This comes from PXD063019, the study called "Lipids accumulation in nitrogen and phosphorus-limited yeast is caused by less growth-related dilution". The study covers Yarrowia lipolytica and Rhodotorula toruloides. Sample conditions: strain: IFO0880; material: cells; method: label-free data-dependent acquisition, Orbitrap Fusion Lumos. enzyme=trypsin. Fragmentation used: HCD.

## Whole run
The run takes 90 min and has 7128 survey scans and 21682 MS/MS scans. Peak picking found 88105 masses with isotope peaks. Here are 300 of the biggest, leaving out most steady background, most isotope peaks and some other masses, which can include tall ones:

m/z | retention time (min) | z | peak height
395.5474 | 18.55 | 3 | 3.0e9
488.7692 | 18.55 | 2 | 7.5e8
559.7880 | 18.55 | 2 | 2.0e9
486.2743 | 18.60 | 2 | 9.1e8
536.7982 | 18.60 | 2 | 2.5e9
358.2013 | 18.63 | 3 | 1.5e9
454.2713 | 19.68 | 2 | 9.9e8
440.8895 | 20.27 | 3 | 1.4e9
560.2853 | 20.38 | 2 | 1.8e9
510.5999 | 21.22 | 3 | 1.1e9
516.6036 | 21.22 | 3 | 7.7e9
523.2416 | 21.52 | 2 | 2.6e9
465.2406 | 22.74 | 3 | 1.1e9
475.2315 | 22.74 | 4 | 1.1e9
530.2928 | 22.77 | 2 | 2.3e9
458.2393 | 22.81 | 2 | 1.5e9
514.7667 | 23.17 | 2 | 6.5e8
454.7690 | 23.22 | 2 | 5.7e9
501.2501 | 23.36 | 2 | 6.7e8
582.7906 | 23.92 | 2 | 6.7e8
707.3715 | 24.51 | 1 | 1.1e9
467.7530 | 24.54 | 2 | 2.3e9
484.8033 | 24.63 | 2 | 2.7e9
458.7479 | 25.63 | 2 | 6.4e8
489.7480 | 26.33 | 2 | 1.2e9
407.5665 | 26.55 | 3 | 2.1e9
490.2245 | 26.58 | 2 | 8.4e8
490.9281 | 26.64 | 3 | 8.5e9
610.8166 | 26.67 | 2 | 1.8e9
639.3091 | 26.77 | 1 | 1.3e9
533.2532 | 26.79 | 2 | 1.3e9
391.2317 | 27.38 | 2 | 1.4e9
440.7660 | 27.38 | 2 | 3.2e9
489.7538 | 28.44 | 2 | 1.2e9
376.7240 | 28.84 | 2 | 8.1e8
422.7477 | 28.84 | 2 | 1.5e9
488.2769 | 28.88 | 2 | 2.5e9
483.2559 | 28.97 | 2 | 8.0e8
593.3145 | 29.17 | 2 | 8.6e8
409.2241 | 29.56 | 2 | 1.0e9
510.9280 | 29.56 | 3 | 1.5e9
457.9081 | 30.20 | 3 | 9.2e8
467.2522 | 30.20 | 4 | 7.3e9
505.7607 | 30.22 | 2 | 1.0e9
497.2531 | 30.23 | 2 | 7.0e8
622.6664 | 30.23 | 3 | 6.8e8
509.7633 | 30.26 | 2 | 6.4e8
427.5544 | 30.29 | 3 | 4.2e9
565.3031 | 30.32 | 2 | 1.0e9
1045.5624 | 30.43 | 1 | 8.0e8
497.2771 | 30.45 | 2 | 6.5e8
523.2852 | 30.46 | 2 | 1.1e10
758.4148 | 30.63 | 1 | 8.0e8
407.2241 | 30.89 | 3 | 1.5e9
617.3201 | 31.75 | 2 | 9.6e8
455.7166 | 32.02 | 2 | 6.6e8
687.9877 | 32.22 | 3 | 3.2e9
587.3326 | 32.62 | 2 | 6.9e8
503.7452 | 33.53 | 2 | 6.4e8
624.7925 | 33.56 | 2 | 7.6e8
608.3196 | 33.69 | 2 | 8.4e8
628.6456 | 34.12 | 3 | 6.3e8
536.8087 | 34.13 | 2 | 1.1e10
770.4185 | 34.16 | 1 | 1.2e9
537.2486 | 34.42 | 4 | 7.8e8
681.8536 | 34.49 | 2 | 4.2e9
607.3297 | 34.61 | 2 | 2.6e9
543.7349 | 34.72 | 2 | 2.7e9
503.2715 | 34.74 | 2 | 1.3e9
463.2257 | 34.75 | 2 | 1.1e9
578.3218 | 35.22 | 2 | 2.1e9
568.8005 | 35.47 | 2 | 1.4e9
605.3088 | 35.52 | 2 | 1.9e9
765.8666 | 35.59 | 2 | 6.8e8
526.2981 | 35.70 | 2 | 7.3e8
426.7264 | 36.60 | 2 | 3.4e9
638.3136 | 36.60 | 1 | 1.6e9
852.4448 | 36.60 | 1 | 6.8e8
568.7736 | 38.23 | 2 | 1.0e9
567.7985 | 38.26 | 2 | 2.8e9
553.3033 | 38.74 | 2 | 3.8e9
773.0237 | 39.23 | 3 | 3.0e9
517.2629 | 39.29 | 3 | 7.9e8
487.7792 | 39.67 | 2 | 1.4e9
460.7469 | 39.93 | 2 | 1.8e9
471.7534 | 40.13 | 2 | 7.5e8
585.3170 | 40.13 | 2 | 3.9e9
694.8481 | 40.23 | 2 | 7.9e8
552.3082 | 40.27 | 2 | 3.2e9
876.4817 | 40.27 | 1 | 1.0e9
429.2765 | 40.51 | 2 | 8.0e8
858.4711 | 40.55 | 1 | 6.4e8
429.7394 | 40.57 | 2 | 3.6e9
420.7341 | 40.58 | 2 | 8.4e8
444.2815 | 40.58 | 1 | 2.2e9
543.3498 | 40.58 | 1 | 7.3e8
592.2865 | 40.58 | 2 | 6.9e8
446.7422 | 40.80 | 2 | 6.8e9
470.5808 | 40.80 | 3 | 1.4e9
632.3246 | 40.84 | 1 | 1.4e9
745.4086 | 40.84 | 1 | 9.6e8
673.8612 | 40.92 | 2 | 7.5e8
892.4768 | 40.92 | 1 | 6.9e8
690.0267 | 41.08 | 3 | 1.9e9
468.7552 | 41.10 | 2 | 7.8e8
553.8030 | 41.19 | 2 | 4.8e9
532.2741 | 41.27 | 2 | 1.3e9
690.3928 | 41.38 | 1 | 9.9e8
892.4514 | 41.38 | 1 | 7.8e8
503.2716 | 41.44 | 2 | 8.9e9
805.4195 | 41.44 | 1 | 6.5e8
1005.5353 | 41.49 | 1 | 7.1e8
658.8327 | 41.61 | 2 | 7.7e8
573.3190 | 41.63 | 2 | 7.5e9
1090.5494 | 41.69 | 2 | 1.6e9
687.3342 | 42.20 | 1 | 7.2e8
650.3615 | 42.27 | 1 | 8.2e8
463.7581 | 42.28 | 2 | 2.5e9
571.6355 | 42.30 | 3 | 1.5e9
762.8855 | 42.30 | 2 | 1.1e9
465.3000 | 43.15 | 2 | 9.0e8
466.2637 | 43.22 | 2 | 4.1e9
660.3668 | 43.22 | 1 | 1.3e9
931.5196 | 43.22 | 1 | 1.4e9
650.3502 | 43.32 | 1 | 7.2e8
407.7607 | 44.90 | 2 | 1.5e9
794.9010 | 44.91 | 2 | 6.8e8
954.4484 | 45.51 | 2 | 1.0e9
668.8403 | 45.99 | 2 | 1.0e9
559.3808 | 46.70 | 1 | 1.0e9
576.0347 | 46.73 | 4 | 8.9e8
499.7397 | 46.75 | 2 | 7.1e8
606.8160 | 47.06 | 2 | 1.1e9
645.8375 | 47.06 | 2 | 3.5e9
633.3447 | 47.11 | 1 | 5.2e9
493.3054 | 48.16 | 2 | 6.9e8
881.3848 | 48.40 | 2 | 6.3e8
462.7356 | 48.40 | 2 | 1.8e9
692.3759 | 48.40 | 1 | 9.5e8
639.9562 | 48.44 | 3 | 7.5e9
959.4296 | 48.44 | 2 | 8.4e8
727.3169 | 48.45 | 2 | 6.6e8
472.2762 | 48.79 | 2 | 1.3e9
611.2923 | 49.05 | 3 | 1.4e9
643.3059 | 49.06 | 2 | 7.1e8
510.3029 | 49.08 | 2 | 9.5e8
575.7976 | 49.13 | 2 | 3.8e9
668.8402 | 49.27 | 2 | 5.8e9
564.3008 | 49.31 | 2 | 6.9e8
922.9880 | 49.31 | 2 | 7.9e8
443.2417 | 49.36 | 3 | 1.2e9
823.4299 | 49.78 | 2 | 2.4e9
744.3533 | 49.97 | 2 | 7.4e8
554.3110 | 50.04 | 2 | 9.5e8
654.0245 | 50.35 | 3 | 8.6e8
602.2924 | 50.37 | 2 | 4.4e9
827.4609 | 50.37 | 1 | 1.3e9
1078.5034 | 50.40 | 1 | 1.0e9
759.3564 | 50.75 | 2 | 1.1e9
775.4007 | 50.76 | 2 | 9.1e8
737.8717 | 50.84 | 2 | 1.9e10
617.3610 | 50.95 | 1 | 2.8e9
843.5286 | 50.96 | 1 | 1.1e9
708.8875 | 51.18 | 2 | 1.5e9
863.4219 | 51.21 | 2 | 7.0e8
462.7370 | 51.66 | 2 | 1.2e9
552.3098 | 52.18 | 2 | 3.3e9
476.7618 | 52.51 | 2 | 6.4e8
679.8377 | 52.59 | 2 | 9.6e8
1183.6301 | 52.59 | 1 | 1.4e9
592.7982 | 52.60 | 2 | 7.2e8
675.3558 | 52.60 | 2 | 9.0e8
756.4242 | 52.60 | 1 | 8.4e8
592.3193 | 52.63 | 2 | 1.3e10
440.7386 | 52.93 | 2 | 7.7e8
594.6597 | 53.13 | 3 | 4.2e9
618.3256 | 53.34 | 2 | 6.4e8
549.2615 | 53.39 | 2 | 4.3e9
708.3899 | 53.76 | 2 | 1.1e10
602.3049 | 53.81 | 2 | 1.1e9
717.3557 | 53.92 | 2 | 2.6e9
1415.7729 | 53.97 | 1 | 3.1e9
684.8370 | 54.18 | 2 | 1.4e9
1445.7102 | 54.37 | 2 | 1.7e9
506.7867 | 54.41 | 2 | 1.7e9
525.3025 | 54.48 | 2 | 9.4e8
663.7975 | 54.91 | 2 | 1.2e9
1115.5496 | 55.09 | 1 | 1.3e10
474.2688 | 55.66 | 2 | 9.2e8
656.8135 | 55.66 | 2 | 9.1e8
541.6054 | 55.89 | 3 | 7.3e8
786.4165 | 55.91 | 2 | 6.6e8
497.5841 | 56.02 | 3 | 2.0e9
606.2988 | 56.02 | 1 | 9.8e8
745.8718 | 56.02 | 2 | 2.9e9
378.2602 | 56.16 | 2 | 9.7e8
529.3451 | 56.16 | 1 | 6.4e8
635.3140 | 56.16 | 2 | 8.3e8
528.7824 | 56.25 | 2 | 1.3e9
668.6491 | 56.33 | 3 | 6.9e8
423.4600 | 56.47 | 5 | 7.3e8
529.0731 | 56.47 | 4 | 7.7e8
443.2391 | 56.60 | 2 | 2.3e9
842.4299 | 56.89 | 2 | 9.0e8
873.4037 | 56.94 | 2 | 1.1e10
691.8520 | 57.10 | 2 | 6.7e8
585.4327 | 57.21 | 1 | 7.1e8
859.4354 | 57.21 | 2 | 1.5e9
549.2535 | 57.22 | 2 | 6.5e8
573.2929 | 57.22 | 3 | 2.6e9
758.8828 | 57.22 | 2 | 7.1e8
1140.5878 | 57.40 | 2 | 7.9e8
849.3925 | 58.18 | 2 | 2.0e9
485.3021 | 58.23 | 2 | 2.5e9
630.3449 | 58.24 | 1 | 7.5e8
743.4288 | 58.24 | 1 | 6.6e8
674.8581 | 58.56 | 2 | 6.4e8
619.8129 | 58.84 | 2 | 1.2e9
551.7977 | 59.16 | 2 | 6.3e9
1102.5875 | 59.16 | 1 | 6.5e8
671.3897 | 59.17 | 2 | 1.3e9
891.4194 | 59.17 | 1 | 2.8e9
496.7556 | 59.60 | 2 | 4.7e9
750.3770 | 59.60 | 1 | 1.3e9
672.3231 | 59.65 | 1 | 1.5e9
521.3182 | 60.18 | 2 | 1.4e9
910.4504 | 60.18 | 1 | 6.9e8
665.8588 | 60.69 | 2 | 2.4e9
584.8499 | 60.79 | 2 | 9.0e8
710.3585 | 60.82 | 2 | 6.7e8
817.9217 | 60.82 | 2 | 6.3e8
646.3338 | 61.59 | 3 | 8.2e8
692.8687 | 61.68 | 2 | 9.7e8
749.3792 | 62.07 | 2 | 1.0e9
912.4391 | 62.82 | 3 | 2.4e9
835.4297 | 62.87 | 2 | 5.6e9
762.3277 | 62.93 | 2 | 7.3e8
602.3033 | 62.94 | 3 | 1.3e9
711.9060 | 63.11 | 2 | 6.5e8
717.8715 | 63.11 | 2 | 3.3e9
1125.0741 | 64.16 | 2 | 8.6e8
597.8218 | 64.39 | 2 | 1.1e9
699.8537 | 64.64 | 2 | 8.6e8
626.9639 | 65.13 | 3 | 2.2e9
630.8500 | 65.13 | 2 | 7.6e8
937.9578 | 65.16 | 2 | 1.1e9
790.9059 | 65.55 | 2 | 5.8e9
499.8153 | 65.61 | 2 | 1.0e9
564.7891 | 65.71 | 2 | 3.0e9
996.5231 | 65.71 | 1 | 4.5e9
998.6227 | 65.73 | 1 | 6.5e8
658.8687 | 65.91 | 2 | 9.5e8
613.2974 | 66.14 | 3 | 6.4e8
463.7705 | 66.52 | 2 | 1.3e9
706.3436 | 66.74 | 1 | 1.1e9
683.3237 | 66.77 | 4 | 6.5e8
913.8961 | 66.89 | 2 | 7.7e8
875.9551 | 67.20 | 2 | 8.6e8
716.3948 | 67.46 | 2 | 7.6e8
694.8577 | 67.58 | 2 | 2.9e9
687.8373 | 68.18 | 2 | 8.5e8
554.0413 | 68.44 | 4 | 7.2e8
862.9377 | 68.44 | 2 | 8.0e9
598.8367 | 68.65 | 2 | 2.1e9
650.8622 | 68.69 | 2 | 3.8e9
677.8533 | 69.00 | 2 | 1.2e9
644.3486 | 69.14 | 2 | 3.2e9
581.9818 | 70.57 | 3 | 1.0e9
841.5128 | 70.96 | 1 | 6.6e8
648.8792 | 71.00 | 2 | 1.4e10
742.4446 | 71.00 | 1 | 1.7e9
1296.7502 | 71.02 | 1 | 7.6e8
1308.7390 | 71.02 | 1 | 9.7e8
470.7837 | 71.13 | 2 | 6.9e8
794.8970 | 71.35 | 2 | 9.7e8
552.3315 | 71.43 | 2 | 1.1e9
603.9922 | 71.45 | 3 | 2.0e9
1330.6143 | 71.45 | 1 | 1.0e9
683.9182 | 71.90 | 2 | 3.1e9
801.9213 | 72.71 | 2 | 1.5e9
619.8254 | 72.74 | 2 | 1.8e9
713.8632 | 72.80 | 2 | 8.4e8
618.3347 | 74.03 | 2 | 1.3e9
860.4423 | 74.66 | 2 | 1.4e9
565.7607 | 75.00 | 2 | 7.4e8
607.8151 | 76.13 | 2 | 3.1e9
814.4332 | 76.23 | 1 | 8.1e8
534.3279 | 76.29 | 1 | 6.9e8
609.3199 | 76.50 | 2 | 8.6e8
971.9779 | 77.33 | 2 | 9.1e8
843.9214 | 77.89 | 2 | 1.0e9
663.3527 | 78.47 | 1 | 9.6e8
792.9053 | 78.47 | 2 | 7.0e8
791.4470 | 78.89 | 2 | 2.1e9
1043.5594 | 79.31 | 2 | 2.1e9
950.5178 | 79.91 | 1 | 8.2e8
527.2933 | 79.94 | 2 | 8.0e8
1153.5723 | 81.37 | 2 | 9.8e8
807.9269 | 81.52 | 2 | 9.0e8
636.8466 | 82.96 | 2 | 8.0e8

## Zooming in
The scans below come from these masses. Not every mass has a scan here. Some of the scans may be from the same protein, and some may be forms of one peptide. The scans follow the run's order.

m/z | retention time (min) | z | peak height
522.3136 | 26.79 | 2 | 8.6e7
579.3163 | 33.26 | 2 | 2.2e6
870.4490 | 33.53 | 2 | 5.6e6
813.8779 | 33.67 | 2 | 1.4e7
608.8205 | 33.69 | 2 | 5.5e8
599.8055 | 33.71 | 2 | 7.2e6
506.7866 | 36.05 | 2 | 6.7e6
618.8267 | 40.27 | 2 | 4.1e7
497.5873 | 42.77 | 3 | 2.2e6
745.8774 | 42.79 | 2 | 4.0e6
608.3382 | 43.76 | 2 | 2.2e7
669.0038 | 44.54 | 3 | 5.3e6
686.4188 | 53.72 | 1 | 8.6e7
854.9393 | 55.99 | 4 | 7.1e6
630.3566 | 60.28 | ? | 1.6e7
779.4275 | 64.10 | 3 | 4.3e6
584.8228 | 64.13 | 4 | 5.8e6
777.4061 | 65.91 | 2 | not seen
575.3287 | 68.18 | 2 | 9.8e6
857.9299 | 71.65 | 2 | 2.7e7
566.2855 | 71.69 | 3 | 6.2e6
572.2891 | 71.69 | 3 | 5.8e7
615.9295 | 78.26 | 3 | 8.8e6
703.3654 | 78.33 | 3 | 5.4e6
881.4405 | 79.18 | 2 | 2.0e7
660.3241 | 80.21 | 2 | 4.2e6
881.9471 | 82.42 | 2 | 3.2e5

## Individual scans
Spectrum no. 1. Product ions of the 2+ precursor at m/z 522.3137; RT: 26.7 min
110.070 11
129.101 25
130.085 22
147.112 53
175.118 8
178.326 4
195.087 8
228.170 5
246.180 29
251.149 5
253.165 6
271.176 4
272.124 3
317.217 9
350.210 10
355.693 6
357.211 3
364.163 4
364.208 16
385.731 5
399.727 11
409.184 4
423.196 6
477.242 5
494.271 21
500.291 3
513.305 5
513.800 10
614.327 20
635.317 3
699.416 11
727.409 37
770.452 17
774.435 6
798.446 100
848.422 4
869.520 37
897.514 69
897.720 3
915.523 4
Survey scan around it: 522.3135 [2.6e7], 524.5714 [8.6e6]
Candidate peptides:
1. LRTENLAVK (95%)
Interpreted peaks: 129.101 = y1-H2O, 130.085 = y1-NH3, 147.112 = y1, 228.170 = y2-H2O, 246.180 = y2, 253.165 = b2-NH3, 317.217 = y3, 355.693 = b6-NH3²⁺, 364.208 = b6²⁺, 399.727 = b7²⁺, 513.305 = parent-H2O²⁺, 513.800 = parent-NH3²⁺, 614.327 = b5, 699.416 = a6, 727.409 = b6, 770.452 = a7, 774.435 = y7, 798.446 = b7, 869.520 = a8, 897.514 = b8

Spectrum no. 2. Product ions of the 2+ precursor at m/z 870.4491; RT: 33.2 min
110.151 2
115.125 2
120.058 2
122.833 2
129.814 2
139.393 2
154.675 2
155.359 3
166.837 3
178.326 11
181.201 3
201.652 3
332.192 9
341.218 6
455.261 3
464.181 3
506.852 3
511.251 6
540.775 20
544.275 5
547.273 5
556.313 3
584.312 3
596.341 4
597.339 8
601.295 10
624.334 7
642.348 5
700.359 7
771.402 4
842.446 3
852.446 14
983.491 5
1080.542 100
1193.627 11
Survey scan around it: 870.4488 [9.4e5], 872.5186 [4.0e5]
Candidate peptides:
1. LASSSTLPPSSQPQSPR (90%)
Interpreted peaks: 540.775 = y10²⁺, 547.273 = b6, 584.312 = y5, 642.348 = b7-H2O, 983.491 = y9, 1080.542 = y10, 1193.627 = y11

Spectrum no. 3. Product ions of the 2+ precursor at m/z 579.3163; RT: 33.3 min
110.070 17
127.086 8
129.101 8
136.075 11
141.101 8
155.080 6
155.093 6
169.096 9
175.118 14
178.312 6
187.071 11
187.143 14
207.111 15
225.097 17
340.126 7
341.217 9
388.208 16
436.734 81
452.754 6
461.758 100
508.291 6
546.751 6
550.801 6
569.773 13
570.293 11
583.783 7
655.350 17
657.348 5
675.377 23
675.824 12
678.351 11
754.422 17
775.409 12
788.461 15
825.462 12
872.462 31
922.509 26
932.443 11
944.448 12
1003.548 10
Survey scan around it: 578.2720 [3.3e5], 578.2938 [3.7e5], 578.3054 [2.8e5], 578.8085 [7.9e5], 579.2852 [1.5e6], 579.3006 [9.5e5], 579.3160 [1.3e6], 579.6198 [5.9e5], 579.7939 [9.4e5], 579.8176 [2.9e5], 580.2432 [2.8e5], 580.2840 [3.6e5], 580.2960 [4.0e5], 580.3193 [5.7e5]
Candidate peptides:
1. GPSQLSQATIR (90%)
Interpreted peaks: 127.086 = a2, 155.080 = b2, 175.118 = y1, 550.801 = y10²⁺, 570.293 = b6, 675.377 = y6, 788.461 = y7, 1003.548 = y9

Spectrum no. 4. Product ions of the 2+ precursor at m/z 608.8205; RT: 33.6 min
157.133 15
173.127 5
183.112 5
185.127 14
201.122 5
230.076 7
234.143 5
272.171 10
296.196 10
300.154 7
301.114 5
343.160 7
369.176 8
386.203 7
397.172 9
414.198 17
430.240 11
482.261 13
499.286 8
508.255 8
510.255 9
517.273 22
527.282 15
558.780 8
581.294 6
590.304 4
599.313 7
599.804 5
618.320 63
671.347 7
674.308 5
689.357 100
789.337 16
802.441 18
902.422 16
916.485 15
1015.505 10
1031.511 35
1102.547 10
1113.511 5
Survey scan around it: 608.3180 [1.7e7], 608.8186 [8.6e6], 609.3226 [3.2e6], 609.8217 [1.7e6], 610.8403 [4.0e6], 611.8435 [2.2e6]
Candidate peptides:
1. LADNLATSGTPR isolated at M+1 (99%)
Interpreted peaks: 157.133 = a2, 185.127 = b2, 230.076 = int DN, 272.171 = y2, 300.154 = b3, 301.114 = int ADN, 343.160 = int DNL, 386.203 = a4, 397.172 = b4-NH3, 414.198 = b4, 430.240 = y4, 499.286 = a5, 510.255 = b5-NH3, 517.273 = y5, 527.282 = b5, 581.294 = b6-NH3, 599.313 = parent-H2O²⁺, 599.804 = parent-NH3²⁺, 618.320 = y6, 671.347 = y7-H2O, 689.357 = y7, 802.441 = y8, 916.485 = y9, 1031.511 = y10, 1102.547 = y11

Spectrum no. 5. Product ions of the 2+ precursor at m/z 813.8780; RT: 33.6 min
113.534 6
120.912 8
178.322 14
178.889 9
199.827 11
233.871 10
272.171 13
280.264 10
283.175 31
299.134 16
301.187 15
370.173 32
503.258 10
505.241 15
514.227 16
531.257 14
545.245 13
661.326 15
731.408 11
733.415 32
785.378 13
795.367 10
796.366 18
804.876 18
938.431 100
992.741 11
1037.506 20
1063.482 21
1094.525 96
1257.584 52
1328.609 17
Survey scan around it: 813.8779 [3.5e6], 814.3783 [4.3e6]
Candidate peptides:
1. PSNAYGVGGYGGSSTPR (90%)
Interpreted peaks: 272.171 = y2, 299.134 = b3, 370.173 = b4, 661.326 = y7, 804.876 = parent-H2O²⁺, 938.431 = y10, 1037.506 = y11, 1094.525 = y12, 1257.584 = y13, 1328.609 = y14

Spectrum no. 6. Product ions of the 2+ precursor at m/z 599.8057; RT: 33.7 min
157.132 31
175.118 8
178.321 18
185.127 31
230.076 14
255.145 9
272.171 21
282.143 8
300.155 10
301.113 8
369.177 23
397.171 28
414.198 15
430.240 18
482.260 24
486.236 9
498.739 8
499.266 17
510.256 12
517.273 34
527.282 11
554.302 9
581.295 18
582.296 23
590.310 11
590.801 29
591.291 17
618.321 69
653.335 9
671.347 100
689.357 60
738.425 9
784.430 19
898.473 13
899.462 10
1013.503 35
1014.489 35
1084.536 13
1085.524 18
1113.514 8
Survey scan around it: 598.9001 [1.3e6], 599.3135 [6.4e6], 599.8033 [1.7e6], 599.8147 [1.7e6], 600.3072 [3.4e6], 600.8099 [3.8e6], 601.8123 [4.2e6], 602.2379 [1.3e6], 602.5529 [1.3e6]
Candidate peptides:
1. LADN(-nh3)LATSGTPR (70%)
Interpreted peaks: 157.132 = a2, 175.118 = y1, 185.127 = b2, 255.145 = y2-NH3, 272.171 = y2, 282.143 = b3-H2O, 300.155 = b3, 369.177 = a4, 397.171 = b4, 430.240 = y4, 482.260 = a5, 498.739 = y10-H2O²⁺, 499.266 = y5-H2O, 510.256 = b5, 517.273 = y5, 581.295 = b6, 590.801 = parent-H2O²⁺, 591.291 = parent-NH3²⁺, 618.321 = y6, 671.347 = y7-H2O, 689.357 = y7, 784.430 = y8-H2O, 899.462 = y9, 1014.489 = y10, 1085.524 = y11

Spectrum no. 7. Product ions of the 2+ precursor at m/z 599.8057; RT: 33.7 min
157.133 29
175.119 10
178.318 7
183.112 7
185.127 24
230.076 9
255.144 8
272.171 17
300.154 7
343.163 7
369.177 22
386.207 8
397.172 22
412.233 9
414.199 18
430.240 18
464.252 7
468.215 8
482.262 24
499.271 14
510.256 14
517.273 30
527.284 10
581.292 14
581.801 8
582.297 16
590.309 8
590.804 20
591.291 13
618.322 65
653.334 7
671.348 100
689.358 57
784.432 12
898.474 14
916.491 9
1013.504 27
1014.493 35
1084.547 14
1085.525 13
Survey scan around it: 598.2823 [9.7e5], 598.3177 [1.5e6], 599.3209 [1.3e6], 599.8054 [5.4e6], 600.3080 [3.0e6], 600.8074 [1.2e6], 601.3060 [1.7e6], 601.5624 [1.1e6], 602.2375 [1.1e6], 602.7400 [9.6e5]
Candidate peptides:
1. LADN(-nh3)LATSGTPR (70%)
Interpreted peaks: 157.133 = a2, 175.119 = y1, 185.127 = b2, 255.144 = y2-NH3, 272.171 = y2, 300.154 = b3, 343.163 = int SGTP, 369.177 = a4, 397.172 = b4, 412.233 = y4-H2O, 430.240 = y4, 482.262 = a5, 510.256 = b5, 517.273 = y5, 581.292 = b6, 590.804 = parent-H2O²⁺, 591.291 = parent-NH3²⁺, 618.322 = y6, 671.348 = y7-H2O, 689.358 = y7, 784.432 = y8-H2O, 1014.493 = y10, 1085.525 = y11

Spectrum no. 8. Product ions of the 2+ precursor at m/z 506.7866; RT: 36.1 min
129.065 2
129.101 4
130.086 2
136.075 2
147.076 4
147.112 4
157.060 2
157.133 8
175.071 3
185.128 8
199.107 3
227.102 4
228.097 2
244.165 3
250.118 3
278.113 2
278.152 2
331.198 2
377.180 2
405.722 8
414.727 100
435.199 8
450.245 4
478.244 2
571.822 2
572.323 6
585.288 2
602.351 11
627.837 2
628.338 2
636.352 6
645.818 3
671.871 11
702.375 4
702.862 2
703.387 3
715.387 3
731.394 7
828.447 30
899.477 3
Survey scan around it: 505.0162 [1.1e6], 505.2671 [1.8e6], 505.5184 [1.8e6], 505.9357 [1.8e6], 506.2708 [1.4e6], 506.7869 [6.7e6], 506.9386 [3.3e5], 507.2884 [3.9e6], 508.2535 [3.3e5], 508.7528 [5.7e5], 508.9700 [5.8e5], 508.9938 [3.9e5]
Candidate peptides:
1. IAPESLASPK (99%)
Interpreted peaks: 129.101 = y1-H2O, 130.086 = y1-NH3, 147.112 = y1, 157.133 = a2, 185.128 = b2, 199.107 = int PE-CO, 227.102 = int PE, 244.165 = y2, 331.198 = y3, 405.722 = y8-H2O²⁺, 414.727 = y8²⁺, 450.245 = y9²⁺, 585.288 = int PESLAS, 602.351 = y6, 731.394 = y7, 828.447 = y8, 899.477 = y9

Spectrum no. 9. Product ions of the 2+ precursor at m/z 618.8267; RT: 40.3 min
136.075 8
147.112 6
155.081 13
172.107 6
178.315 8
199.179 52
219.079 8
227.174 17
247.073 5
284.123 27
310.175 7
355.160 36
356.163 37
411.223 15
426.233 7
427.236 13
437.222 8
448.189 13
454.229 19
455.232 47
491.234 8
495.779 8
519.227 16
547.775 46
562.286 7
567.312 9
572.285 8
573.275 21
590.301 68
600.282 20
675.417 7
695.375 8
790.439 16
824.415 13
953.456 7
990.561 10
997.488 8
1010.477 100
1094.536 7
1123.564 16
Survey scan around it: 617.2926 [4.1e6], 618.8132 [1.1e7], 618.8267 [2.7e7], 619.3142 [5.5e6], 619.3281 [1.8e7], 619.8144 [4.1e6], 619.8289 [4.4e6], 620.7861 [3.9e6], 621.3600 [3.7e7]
Candidate peptides:
1. LLGEEQGVTYK (99%)
Interpreted peaks: 136.075 = Y immonium, 147.112 = y1, 199.179 = a2, 227.174 = b2, 310.175 = y2, 411.223 = y3, 562.286 = y10²⁺, 567.312 = y5, 695.375 = y6, 824.415 = y7, 953.456 = y8, 1010.477 = y9, 1123.564 = y10

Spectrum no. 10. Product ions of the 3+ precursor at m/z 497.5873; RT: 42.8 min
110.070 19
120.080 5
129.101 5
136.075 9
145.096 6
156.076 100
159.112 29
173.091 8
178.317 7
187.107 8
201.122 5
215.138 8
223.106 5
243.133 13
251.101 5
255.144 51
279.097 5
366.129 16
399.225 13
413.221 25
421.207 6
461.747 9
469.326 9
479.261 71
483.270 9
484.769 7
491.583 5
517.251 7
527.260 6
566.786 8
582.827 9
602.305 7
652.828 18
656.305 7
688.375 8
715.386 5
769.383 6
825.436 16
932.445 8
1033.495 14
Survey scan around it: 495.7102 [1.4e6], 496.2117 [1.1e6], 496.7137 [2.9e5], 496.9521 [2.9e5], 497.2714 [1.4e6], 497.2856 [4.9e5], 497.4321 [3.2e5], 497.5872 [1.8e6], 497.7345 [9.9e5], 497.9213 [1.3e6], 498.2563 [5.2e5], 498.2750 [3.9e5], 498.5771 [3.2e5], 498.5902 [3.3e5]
Candidate peptides:
1. SVTAVTYLEHQDK (99%)
Interpreted peaks: 110.070 = H immonium, 129.101 = y1-H2O, 136.075 = Y immonium, 159.112 = a2, 187.107 = b2, 491.583 = parent-H2O³⁺, 517.251 = y8²⁺, 527.260 = y4, 566.786 = y9²⁺, 602.305 = y10²⁺, 652.828 = y11²⁺, 656.305 = y5, 769.383 = y6, 932.445 = y7, 1033.495 = y8

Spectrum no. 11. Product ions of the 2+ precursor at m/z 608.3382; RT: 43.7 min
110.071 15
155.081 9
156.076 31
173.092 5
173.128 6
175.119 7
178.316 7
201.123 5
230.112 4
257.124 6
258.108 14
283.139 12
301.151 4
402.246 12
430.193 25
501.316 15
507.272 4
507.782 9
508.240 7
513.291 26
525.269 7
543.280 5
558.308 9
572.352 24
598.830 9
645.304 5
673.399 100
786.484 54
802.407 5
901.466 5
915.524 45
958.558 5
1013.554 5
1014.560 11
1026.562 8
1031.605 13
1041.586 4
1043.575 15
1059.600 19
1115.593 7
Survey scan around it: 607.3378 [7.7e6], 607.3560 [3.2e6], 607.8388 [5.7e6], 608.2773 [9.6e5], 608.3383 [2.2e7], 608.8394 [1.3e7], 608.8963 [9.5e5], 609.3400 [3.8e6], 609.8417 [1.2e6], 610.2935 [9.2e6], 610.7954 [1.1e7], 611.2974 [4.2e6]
Candidate peptides:
1. ATQEITAVNIR (99%)
Interpreted peaks: 155.081 = b2-H2O, 173.092 = b2, 175.119 = y1, 230.112 = int TQ, 258.108 = int QE, 283.139 = b3-H2O, 301.151 = b3, 402.246 = y3, 430.193 = b4, 501.316 = y4, 513.291 = y9-H2O²⁺, 525.269 = b5-H2O, 543.280 = b5, 572.352 = y5, 673.399 = y6, 786.484 = y7, 915.524 = y8, 1026.562 = y9-NH3, 1043.575 = y9

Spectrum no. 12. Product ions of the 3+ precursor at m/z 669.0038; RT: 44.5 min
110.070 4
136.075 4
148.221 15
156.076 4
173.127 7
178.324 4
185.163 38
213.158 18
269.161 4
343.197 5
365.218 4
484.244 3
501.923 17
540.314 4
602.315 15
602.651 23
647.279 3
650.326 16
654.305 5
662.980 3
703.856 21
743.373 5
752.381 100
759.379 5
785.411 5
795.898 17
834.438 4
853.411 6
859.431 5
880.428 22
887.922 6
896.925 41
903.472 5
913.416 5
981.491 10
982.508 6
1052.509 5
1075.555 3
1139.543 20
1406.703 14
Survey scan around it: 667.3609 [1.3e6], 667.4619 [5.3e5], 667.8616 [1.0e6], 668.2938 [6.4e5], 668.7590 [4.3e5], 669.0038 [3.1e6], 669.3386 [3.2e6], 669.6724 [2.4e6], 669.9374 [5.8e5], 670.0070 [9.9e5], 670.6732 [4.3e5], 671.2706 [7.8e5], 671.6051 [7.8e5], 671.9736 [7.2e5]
Candidate peptides:
1. LVSDSPPGISATPHEDNLR (99%)
Interpreted peaks: 110.070 = H immonium, 185.163 = a2, 213.158 = b2, 365.218 = int PPGI, 484.244 = b5-H2O, 703.856 = y13²⁺, 743.373 = y14-H2O²⁺, 752.381 = y14²⁺, 795.898 = y15²⁺, 853.411 = y16²⁺, 880.428 = y7, 887.922 = y17-H2O²⁺, 896.925 = y17²⁺, 1052.509 = y9, 1139.543 = y10, 1406.703 = y13

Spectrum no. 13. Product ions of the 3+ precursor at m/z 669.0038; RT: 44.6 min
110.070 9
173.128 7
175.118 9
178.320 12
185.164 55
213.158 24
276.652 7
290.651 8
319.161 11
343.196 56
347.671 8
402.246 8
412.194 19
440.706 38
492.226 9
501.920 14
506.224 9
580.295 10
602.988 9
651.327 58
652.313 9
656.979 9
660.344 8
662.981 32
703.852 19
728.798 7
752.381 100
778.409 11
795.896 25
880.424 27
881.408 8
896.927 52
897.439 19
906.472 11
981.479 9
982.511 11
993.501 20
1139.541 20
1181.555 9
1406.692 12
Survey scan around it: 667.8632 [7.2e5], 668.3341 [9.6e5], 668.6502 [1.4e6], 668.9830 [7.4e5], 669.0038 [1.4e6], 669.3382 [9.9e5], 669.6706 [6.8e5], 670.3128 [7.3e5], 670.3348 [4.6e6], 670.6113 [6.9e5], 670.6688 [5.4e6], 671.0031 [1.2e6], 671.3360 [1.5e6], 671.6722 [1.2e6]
The same precursor as scan 12 and at about the same time. Shared peaks include scan 12's b2, y7, y10, y13, y13²⁺, y14²⁺, y15²⁺ and y17²⁺.
Candidate peptides:
1. LVSDSPPGISATPHEDNLR (99%)
Interpreted peaks: 110.070 = H immonium, 175.118 = y1, 185.164 = a2, 213.158 = b2, 402.246 = y3, 703.852 = y13²⁺, 752.381 = y14²⁺, 795.896 = y15²⁺, 880.424 = y7, 896.927 = y17²⁺, 981.479 = y8, 1139.541 = y10, 1406.692 = y13
Another precursor seems to contribute: RQASHGGEGMSQDDLLFR, charge 3, m/z 668.65; its peaks: 580.295 = b5, 778.409 = y6, 993.501 = y8, 1181.555 = y10

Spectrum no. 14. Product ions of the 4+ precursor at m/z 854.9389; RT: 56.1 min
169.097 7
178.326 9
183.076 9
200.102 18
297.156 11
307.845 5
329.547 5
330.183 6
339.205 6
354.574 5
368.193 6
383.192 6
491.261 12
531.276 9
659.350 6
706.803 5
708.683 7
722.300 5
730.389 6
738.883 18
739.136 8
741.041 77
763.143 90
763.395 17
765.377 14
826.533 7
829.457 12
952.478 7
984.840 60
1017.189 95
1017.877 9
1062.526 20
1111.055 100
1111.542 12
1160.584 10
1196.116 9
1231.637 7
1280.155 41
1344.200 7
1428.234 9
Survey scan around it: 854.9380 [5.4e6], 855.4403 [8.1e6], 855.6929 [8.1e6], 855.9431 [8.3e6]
Candidate peptides:
1. AQPAPPPAQPAAVPPTAQARPFSQFQPHPGMAR (90%)
Interpreted peaks: 169.097 = int PA, 183.076 = b2-NH3, 200.102 = b2, 297.156 = b3, 339.205 = int PAAV, 368.193 = b4, 383.192 = y7²⁺, 491.261 = int PPPAQ, 531.276 = y5, 659.350 = b7, 708.683 = y19³⁺, 730.389 = b8, 741.041 = y20³⁺, 765.377 = y7, 952.478 = y27³⁺, 984.840 = y28³⁺, 1017.189 = y29³⁺, 1062.526 = y19²⁺, 1111.055 = y20²⁺, 1160.584 = y21²⁺, 1196.116 = y22²⁺, 1231.637 = y23²⁺, 1280.155 = y24²⁺, 1344.200 = y25²⁺, 1428.234 = y27²⁺

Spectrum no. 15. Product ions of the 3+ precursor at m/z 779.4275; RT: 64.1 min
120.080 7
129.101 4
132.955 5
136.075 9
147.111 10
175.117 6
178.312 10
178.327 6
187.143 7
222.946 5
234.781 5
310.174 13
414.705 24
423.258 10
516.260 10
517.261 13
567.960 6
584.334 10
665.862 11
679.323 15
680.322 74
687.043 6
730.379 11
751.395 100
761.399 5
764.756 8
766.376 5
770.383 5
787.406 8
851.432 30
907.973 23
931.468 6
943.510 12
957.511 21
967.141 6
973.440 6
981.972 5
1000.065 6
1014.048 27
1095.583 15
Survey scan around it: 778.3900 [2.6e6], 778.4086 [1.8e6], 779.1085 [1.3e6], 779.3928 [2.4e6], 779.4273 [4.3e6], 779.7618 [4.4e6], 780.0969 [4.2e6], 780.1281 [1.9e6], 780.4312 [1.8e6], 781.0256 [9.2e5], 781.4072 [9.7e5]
Candidate peptides:
1. TRRQNGDILLYENQLVLYK (99%)
Interpreted peaks: 129.101 = y1-H2O, 136.075 = Y immonium, 147.111 = y1, 310.174 = y2, 414.705 = b7²⁺, 423.258 = y3, 584.334 = b10²⁺, 665.862 = b11²⁺, 730.379 = b12²⁺, 787.406 = b13²⁺, 851.432 = b14²⁺, 907.973 = b15²⁺, 957.511 = b16²⁺, 1014.048 = b17²⁺, 1095.583 = b18²⁺

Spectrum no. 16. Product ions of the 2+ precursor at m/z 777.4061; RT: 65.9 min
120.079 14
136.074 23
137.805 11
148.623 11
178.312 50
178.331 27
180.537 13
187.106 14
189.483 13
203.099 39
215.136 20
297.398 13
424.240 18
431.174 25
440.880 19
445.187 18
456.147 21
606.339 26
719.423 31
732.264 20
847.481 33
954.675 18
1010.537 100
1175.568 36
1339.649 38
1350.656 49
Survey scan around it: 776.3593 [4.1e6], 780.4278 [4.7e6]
Candidate peptides:
1. LTDDVYQLSATLSK (90%)
Interpreted peaks: 136.074 = Y immonium, 215.136 = b2, 424.240 = y8²⁺, 431.174 = int TDDV, 445.187 = b4, 606.339 = y6, 719.423 = y7, 847.481 = y8, 1010.537 = y9, 1339.649 = y12

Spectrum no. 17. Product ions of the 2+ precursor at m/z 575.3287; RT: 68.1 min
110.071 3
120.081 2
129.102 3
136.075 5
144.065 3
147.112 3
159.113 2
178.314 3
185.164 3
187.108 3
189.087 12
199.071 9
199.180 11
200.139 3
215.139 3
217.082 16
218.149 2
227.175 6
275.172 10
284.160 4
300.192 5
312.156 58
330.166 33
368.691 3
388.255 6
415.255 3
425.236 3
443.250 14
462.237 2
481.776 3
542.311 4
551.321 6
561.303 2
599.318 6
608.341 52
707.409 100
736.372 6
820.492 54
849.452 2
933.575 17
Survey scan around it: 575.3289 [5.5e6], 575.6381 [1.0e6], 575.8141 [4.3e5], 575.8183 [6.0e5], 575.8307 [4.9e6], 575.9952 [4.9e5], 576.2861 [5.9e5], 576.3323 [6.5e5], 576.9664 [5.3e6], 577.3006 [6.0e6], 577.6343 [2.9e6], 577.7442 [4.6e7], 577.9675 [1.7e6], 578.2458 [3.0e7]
Candidate peptides:
1. DTLIVGYLGAK (99%)
Interpreted peaks: 129.102 = y1-H2O, 136.075 = Y immonium, 147.112 = y1, 189.087 = a2, 199.071 = b2-H2O, 199.180 = int LI-CO, 200.139 = y2-H2O, 215.139 = int TL, 217.082 = b2, 218.149 = y2, 227.175 = int LI, 275.172 = y3, 312.156 = b3-H2O, 330.166 = b3, 388.255 = y4, 415.255 = a4, 425.236 = b4-H2O, 443.250 = b4, 551.321 = y5, 608.341 = y6, 707.409 = y7, 820.492 = y8, 933.575 = y9

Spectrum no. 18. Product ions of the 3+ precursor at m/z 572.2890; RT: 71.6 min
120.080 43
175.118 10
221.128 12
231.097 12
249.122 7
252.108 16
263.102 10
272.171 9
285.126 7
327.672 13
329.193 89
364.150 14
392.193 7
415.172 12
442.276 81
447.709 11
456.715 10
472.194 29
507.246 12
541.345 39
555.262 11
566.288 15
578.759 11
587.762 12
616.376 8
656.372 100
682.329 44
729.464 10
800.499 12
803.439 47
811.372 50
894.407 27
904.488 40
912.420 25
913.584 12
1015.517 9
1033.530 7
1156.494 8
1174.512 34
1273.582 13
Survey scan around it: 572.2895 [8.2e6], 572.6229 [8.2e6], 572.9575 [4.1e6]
Candidate peptides:
1. NHYGPLETFDVLGPR (99%)
Interpreted peaks: 120.080 = F immonium, 175.118 = y1, 221.128 = int TF-CO, 249.122 = int TF, 252.108 = b2, 263.102 = int FD, 272.171 = y2, 285.126 = b5²⁺, 329.193 = y3, 364.150 = int TFD, 415.172 = b3, 442.276 = y4, 447.709 = b8-H2O²⁺, 456.715 = b8²⁺, 472.194 = b4, 541.345 = y5, 566.288 = parent-H2O³⁺, 578.759 = b10-H2O²⁺, 587.762 = b10²⁺, 656.372 = y6, 682.329 = b6, 803.439 = y7, 811.372 = b7, 894.407 = b8-H2O, 904.488 = y8, 912.420 = b8, 1015.517 = y9-H2O, 1033.530 = y9, 1156.494 = b10-H2O, 1174.512 = b10, 1273.582 = b11
Another precursor seems to contribute: TELAISQLIR, charge 2, m/z 572.34; its peaks: 231.097 = b2, 616.376 = y5, 729.464 = y6, 800.499 = y7, 913.584 = y8

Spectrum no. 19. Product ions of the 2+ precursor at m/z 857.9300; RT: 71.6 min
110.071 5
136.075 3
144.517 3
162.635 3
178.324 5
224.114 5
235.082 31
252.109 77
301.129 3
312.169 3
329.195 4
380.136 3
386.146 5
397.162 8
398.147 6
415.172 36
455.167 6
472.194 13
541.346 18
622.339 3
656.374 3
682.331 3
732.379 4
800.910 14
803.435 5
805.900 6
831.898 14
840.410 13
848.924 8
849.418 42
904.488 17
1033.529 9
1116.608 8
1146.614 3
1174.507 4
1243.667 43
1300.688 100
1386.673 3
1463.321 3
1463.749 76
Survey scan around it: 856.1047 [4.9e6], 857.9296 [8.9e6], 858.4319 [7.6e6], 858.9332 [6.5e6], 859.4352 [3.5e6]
The same neutral mass as scan 18, in a different charge state and at about the same time. Shared peaks include scan 18's b6, b10, y3, y5, y6, y7, y8 and y9.
Candidate peptides:
1. NHYGPLETFDVLGPR (99%)
Interpreted peaks: 110.071 = H immonium, 136.075 = Y immonium, 224.114 = a2, 235.082 = b2-NH3, 252.109 = b2, 301.129 = int HY, 312.169 = y3-NH3, 329.195 = y3, 397.162 = b3-H2O, 398.147 = b3-NH3, 415.172 = b3, 455.167 = b4-NH3, 472.194 = b4, 541.346 = y5, 622.339 = y11²⁺, 656.374 = y6, 682.331 = b6, 732.379 = y13²⁺, 800.910 = y14²⁺, 803.435 = y7, 848.924 = parent-H2O²⁺, 849.418 = parent-NH3²⁺, 904.488 = y8, 1033.529 = y9, 1146.614 = y10, 1174.507 = b10, 1243.667 = y11, 1300.688 = y12, 1386.673 = b12, 1463.749 = y13

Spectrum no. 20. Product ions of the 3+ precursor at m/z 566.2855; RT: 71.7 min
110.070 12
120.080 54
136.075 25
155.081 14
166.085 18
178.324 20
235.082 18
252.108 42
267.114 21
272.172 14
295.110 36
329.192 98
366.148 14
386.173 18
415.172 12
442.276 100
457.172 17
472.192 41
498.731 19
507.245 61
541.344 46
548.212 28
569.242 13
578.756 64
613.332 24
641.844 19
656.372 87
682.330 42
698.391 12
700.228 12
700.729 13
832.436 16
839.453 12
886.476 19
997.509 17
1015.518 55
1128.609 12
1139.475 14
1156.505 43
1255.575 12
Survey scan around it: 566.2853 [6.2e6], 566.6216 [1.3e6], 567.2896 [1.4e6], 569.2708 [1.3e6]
Relative to scan 18, the neutral mass is about 18.01 Da lighter. The peaks in common include that scan's b3, b4, b6, y2, y3, y4, y5 and y6. Shifted by that mass, divided by the ion's charge: that scan's b10 to 1156.505, b10²⁺ to 578.756, b11 to 1255.575, y8 to 886.476, y9 to 1015.518.
Candidate peptides:
1. NHYGPLET(-h2o)FDVLGPR (85%)
Interpreted peaks: 110.070 = H immonium, 120.080 = F immonium, 136.075 = Y immonium, 155.081 = int GP, 235.082 = b2-NH3, 252.108 = b2, 272.172 = y2, 329.192 = y3, 415.172 = b3, 442.276 = y4, 472.192 = b4, 541.344 = y5, 569.242 = b5, 578.756 = b10²⁺, 613.332 = y11²⁺, 641.844 = y12²⁺, 656.372 = y6, 682.330 = b6, 886.476 = y8, 997.509 = y9-H2O, 1015.518 = y9, 1128.609 = y10, 1139.475 = b10-NH3, 1156.505 = b10, 1255.575 = b11

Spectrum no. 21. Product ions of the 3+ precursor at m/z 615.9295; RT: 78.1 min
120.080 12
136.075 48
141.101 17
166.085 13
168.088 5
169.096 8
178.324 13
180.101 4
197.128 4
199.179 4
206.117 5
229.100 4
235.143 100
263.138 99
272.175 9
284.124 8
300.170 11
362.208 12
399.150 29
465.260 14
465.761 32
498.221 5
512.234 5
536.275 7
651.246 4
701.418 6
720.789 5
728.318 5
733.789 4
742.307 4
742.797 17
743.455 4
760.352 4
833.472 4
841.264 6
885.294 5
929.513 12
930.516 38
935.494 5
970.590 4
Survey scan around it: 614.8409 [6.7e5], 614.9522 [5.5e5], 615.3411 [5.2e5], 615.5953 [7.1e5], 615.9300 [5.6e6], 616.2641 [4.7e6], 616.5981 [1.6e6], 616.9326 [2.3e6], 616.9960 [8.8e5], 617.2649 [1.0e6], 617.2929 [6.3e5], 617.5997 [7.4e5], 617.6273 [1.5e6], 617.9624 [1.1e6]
Candidate peptides: none found

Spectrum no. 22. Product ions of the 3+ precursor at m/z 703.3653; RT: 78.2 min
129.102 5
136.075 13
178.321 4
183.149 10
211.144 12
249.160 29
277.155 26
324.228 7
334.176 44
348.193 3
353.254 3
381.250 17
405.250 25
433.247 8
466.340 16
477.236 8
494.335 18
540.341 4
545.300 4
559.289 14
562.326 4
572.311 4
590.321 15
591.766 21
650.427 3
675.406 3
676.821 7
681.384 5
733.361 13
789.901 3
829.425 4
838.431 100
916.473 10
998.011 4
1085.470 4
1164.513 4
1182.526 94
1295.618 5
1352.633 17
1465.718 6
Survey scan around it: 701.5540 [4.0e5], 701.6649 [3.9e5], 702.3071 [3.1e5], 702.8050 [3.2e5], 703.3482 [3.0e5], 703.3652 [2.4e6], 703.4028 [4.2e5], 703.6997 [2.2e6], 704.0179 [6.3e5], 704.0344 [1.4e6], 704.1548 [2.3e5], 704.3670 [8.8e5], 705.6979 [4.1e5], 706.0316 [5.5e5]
Candidate peptides:
1. LYGVPLLGLPGSTHQEAC(nem)K (99%)
Interpreted peaks: 129.102 = y1-H2O, 136.075 = Y immonium, 183.149 = int PL-CO, 211.144 = int PL, 249.160 = a2, 277.155 = b2, 324.228 = int PLL, 334.176 = b3, 381.250 = int PLLG, 405.250 = a4, 433.247 = b4, 494.335 = int PLLGL, 591.766 = y10²⁺, 676.821 = y12²⁺, 733.361 = y13²⁺, 789.901 = y14²⁺, 829.425 = y15-H2O²⁺, 838.431 = y15²⁺, 916.473 = y17²⁺, 998.011 = y18²⁺, 1085.470 = y9, 1164.513 = y10-H2O, 1182.526 = y10, 1295.618 = y11, 1352.633 = y12, 1465.718 = y13

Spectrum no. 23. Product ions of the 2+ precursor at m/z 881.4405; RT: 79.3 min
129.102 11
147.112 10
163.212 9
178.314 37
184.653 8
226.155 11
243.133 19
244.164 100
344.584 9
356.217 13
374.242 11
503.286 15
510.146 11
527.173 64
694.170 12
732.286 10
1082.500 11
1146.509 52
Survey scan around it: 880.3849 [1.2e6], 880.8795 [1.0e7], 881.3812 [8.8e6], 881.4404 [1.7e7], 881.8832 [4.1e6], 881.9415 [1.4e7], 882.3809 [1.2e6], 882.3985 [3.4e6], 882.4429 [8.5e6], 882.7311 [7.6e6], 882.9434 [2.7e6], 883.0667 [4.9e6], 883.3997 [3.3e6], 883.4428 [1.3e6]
Candidate peptides:
1. LELFLPDDYPM(ox)APPK (90%)
Interpreted peaks: 129.102 = y1-H2O, 147.112 = y1, 226.155 = y2-H2O, 243.133 = b2, 244.164 = y2, 356.217 = b3, 374.242 = int LFL, 503.286 = b4, 1146.509 = y10

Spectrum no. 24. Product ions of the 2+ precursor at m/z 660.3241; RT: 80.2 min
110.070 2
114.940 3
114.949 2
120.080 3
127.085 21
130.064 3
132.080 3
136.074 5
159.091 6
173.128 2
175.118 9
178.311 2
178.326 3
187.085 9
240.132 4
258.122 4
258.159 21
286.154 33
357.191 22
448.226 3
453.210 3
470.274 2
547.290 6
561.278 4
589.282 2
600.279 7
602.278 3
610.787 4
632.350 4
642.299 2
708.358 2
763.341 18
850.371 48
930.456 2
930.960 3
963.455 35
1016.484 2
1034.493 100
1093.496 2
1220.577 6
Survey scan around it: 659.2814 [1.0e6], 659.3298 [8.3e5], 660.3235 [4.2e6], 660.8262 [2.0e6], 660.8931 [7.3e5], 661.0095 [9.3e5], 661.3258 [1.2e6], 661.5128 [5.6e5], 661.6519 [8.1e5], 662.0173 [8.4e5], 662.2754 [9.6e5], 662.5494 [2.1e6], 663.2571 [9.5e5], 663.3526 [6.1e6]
Candidate peptides:
1. VWALSYFYDR (99%)
Interpreted peaks: 120.080 = F immonium, 136.074 = Y immonium, 159.091 = W immonium, 175.118 = y1, 258.122 = int WA, 258.159 = a2, 286.154 = b2, 357.191 = b3, 453.210 = y3, 470.274 = b4, 600.279 = y4, 602.278 = y9-NH3²⁺, 610.787 = y9²⁺, 763.341 = y5, 850.371 = y6, 963.455 = y7, 1016.484 = y8-H2O, 1034.493 = y8, 1220.577 = y9

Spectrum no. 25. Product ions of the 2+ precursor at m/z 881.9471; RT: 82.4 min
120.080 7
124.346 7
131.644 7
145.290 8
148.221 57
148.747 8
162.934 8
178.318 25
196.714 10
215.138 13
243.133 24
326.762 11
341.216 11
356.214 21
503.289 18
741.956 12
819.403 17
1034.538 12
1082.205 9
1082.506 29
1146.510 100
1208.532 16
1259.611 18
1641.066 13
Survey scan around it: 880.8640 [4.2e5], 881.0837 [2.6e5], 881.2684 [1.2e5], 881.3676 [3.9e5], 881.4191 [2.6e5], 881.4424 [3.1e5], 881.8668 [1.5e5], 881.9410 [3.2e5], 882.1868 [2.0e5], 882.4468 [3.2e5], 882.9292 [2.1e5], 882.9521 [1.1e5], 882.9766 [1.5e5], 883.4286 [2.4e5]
Candidate peptides:
1. LELFLPDDYPM(ox)APPK isolated at M+1 (80%)
Interpreted peaks: 120.080 = F immonium, 215.138 = a2, 243.133 = b2, 341.216 = y3, 356.214 = b3, 503.289 = b4, 819.403 = y7, 1082.506 = y10-CH4SO, 1146.510 = y10

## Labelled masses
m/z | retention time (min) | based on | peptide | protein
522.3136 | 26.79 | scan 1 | LRTENLAVK | FGENESH: predicted gene_3.546 protein (A0A0K3C905)
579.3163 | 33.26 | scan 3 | GPSQLSQATIR | Proteophosphoglycan ppg4 (A0A2T0A478)
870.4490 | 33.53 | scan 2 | LASSSTLPPSSQPQSPR | BY PROTMAP: gi|342319729|gb|EGU11676.1| Proteophosphoglycan ppg4 [Rhodotorula glutinis ATCC 204091] (A0A0K3CK69)
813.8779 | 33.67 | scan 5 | PSNAYGVGGYGGSSTPR | BY PROTMAP: gi|342319729|gb|EGU11676.1| Proteophosphoglycan ppg4 [Rhodotorula glutinis ATCC 204091] (A0A0K3CK69)
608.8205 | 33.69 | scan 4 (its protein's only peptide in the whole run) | LADNLATSGTPR isolated at M+1 | Ribosomal protein S9/S16-domain containing protein (A0A0K3C8M3) (rests on one peptide)
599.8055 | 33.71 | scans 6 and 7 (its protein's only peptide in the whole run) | LADN(-nh3)LATSGTPR (uncertain) | Ribosomal protein S9/S16-domain containing protein (A0A0K3C8M3), if the peptide is right (rests on one peptide)
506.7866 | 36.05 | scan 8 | IAPESLASPK | BY PROTMAP: gi|342319729|gb|EGU11676.1| Proteophosphoglycan ppg4 [Rhodotorula glutinis ATCC 204091] (A0A0K3CK69)
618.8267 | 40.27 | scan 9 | LLGEEQGVTYK | FGENESH: predicted gene_3.546 protein (A0A0K3C905)
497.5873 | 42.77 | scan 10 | SVTAVTYLEHQDK | BY PROTMAP: gi|342319729|gb|EGU11676.1| Proteophosphoglycan ppg4 [Rhodotorula glutinis ATCC 204091] (A0A0K3CK69)
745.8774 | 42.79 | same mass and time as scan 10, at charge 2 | SVTAVTYLEHQDK | BY PROTMAP: gi|342319729|gb|EGU11676.1| Proteophosphoglycan ppg4 [Rhodotorula glutinis ATCC 204091] (A0A0K3CK69)
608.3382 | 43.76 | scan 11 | ATQEITAVNIR | BY PROTMAP: gi|342319729|gb|EGU11676.1| Proteophosphoglycan ppg4 [Rhodotorula glutinis ATCC 204091] (A0A0K3CK69)
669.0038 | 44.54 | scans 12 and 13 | LVSDSPPGISATPHEDNLR | E2 ubiquitin-conjugating enzyme (A0A511KK17)
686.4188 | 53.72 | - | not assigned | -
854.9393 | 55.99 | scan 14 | AQPAPPPAQPAAVPPTAQARPFSQFQPHPGMAR | BY PROTMAP: gi|342319729|gb|EGU11676.1| Proteophosphoglycan ppg4 [Rhodotorula glutinis ATCC 204091] (A0A0K3CK69)
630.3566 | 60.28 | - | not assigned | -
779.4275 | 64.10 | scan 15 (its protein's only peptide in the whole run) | TRRQNGDILLYENQLVLYK | Coatomer subunit zeta (A0A061B0A6) (rests on one peptide)
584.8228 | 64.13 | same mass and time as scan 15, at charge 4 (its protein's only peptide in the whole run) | TRRQNGDILLYENQLVLYK | Coatomer subunit zeta (A0A061B0A6) (rests on one peptide)
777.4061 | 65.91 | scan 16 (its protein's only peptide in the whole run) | LTDDVYQLSATLSK | Trafficking protein particle complex subunit 10, TRAPPC10-domain containing protein (A0A2T0A1C4) (rests on one peptide)
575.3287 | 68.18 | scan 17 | DTLIVGYLGAK | BY PROTMAP: gi|342319729|gb|EGU11676.1| Proteophosphoglycan ppg4 [Rhodotorula glutinis ATCC 204091] (A0A0K3CK69)
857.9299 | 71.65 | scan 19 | NHYGPLETFDVLGPR | Proteophosphoglycan ppg4 (A0A2T0A478)
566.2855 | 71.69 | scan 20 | NHYGPLET(-h2o)FDVLGPR | Proteophosphoglycan ppg4 (A0A2T0A478)
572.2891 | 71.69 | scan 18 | NHYGPLETFDVLGPR | Proteophosphoglycan ppg4 (A0A2T0A478)
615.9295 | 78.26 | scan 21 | not assigned | -
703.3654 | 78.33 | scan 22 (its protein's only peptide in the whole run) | LYGVPLLGLPGSTHQEAC(nem)K | LamB/YcsF family protein (A0A0K3CKW7) (rests on one peptide)
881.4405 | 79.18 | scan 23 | LELFLPDDYPM(ox)APPK | E2 ubiquitin-conjugating enzyme (A0A511KK17)
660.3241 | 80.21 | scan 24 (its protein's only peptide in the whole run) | VWALSYFYDR | guanosine-diphosphatase (A0A0K3CMQ3) (rests on one peptide)
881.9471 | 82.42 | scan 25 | LELFLPDDYPM(ox)APPK isolated at M+1 (uncertain) | E2 ubiquitin-conjugating enzyme (A0A511KK17), if the peptide is right

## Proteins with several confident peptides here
- Scans 1 and 9: 2 peptides of FGENESH: predicted gene_3.546 protein (FGENESH: predicted gene_3.546, A0A0K3C905). These scans cover residues 209-219 and 497-505 of its 529 residues.
- Scans 2, 5, 8, 10, 11, 14 and 17: 7 peptides of BY PROTMAP: gi|342319729|gb|EGU11676.1| Proteophosphoglycan ppg4 [Rhodotorula glutinis ATCC 204091] (FGENESH: predicted gene_6.404, A0A0K3CK69). These scans cover residues 953-985, 1308-1318, 1391-1401, 2028-2040, 2859-2875 and 2941-2967 of its 3827 residues.
- Scans 3, 18, 19 and 20: 2 peptides of Proteophosphoglycan ppg4 (AAT19DRAFT_16727, A0A2T0A478). These scans cover residues 11-21 and 294-308 of its 509 residues.
- Scans 12, 13 and 23: 2 peptides of E2 ubiquitin-conjugating enzyme (Rt10032_c12g4745, A0A511KK17). These scans cover residues 18-36 and 57-71 of its 152 residues. Scan 25 may belong here too.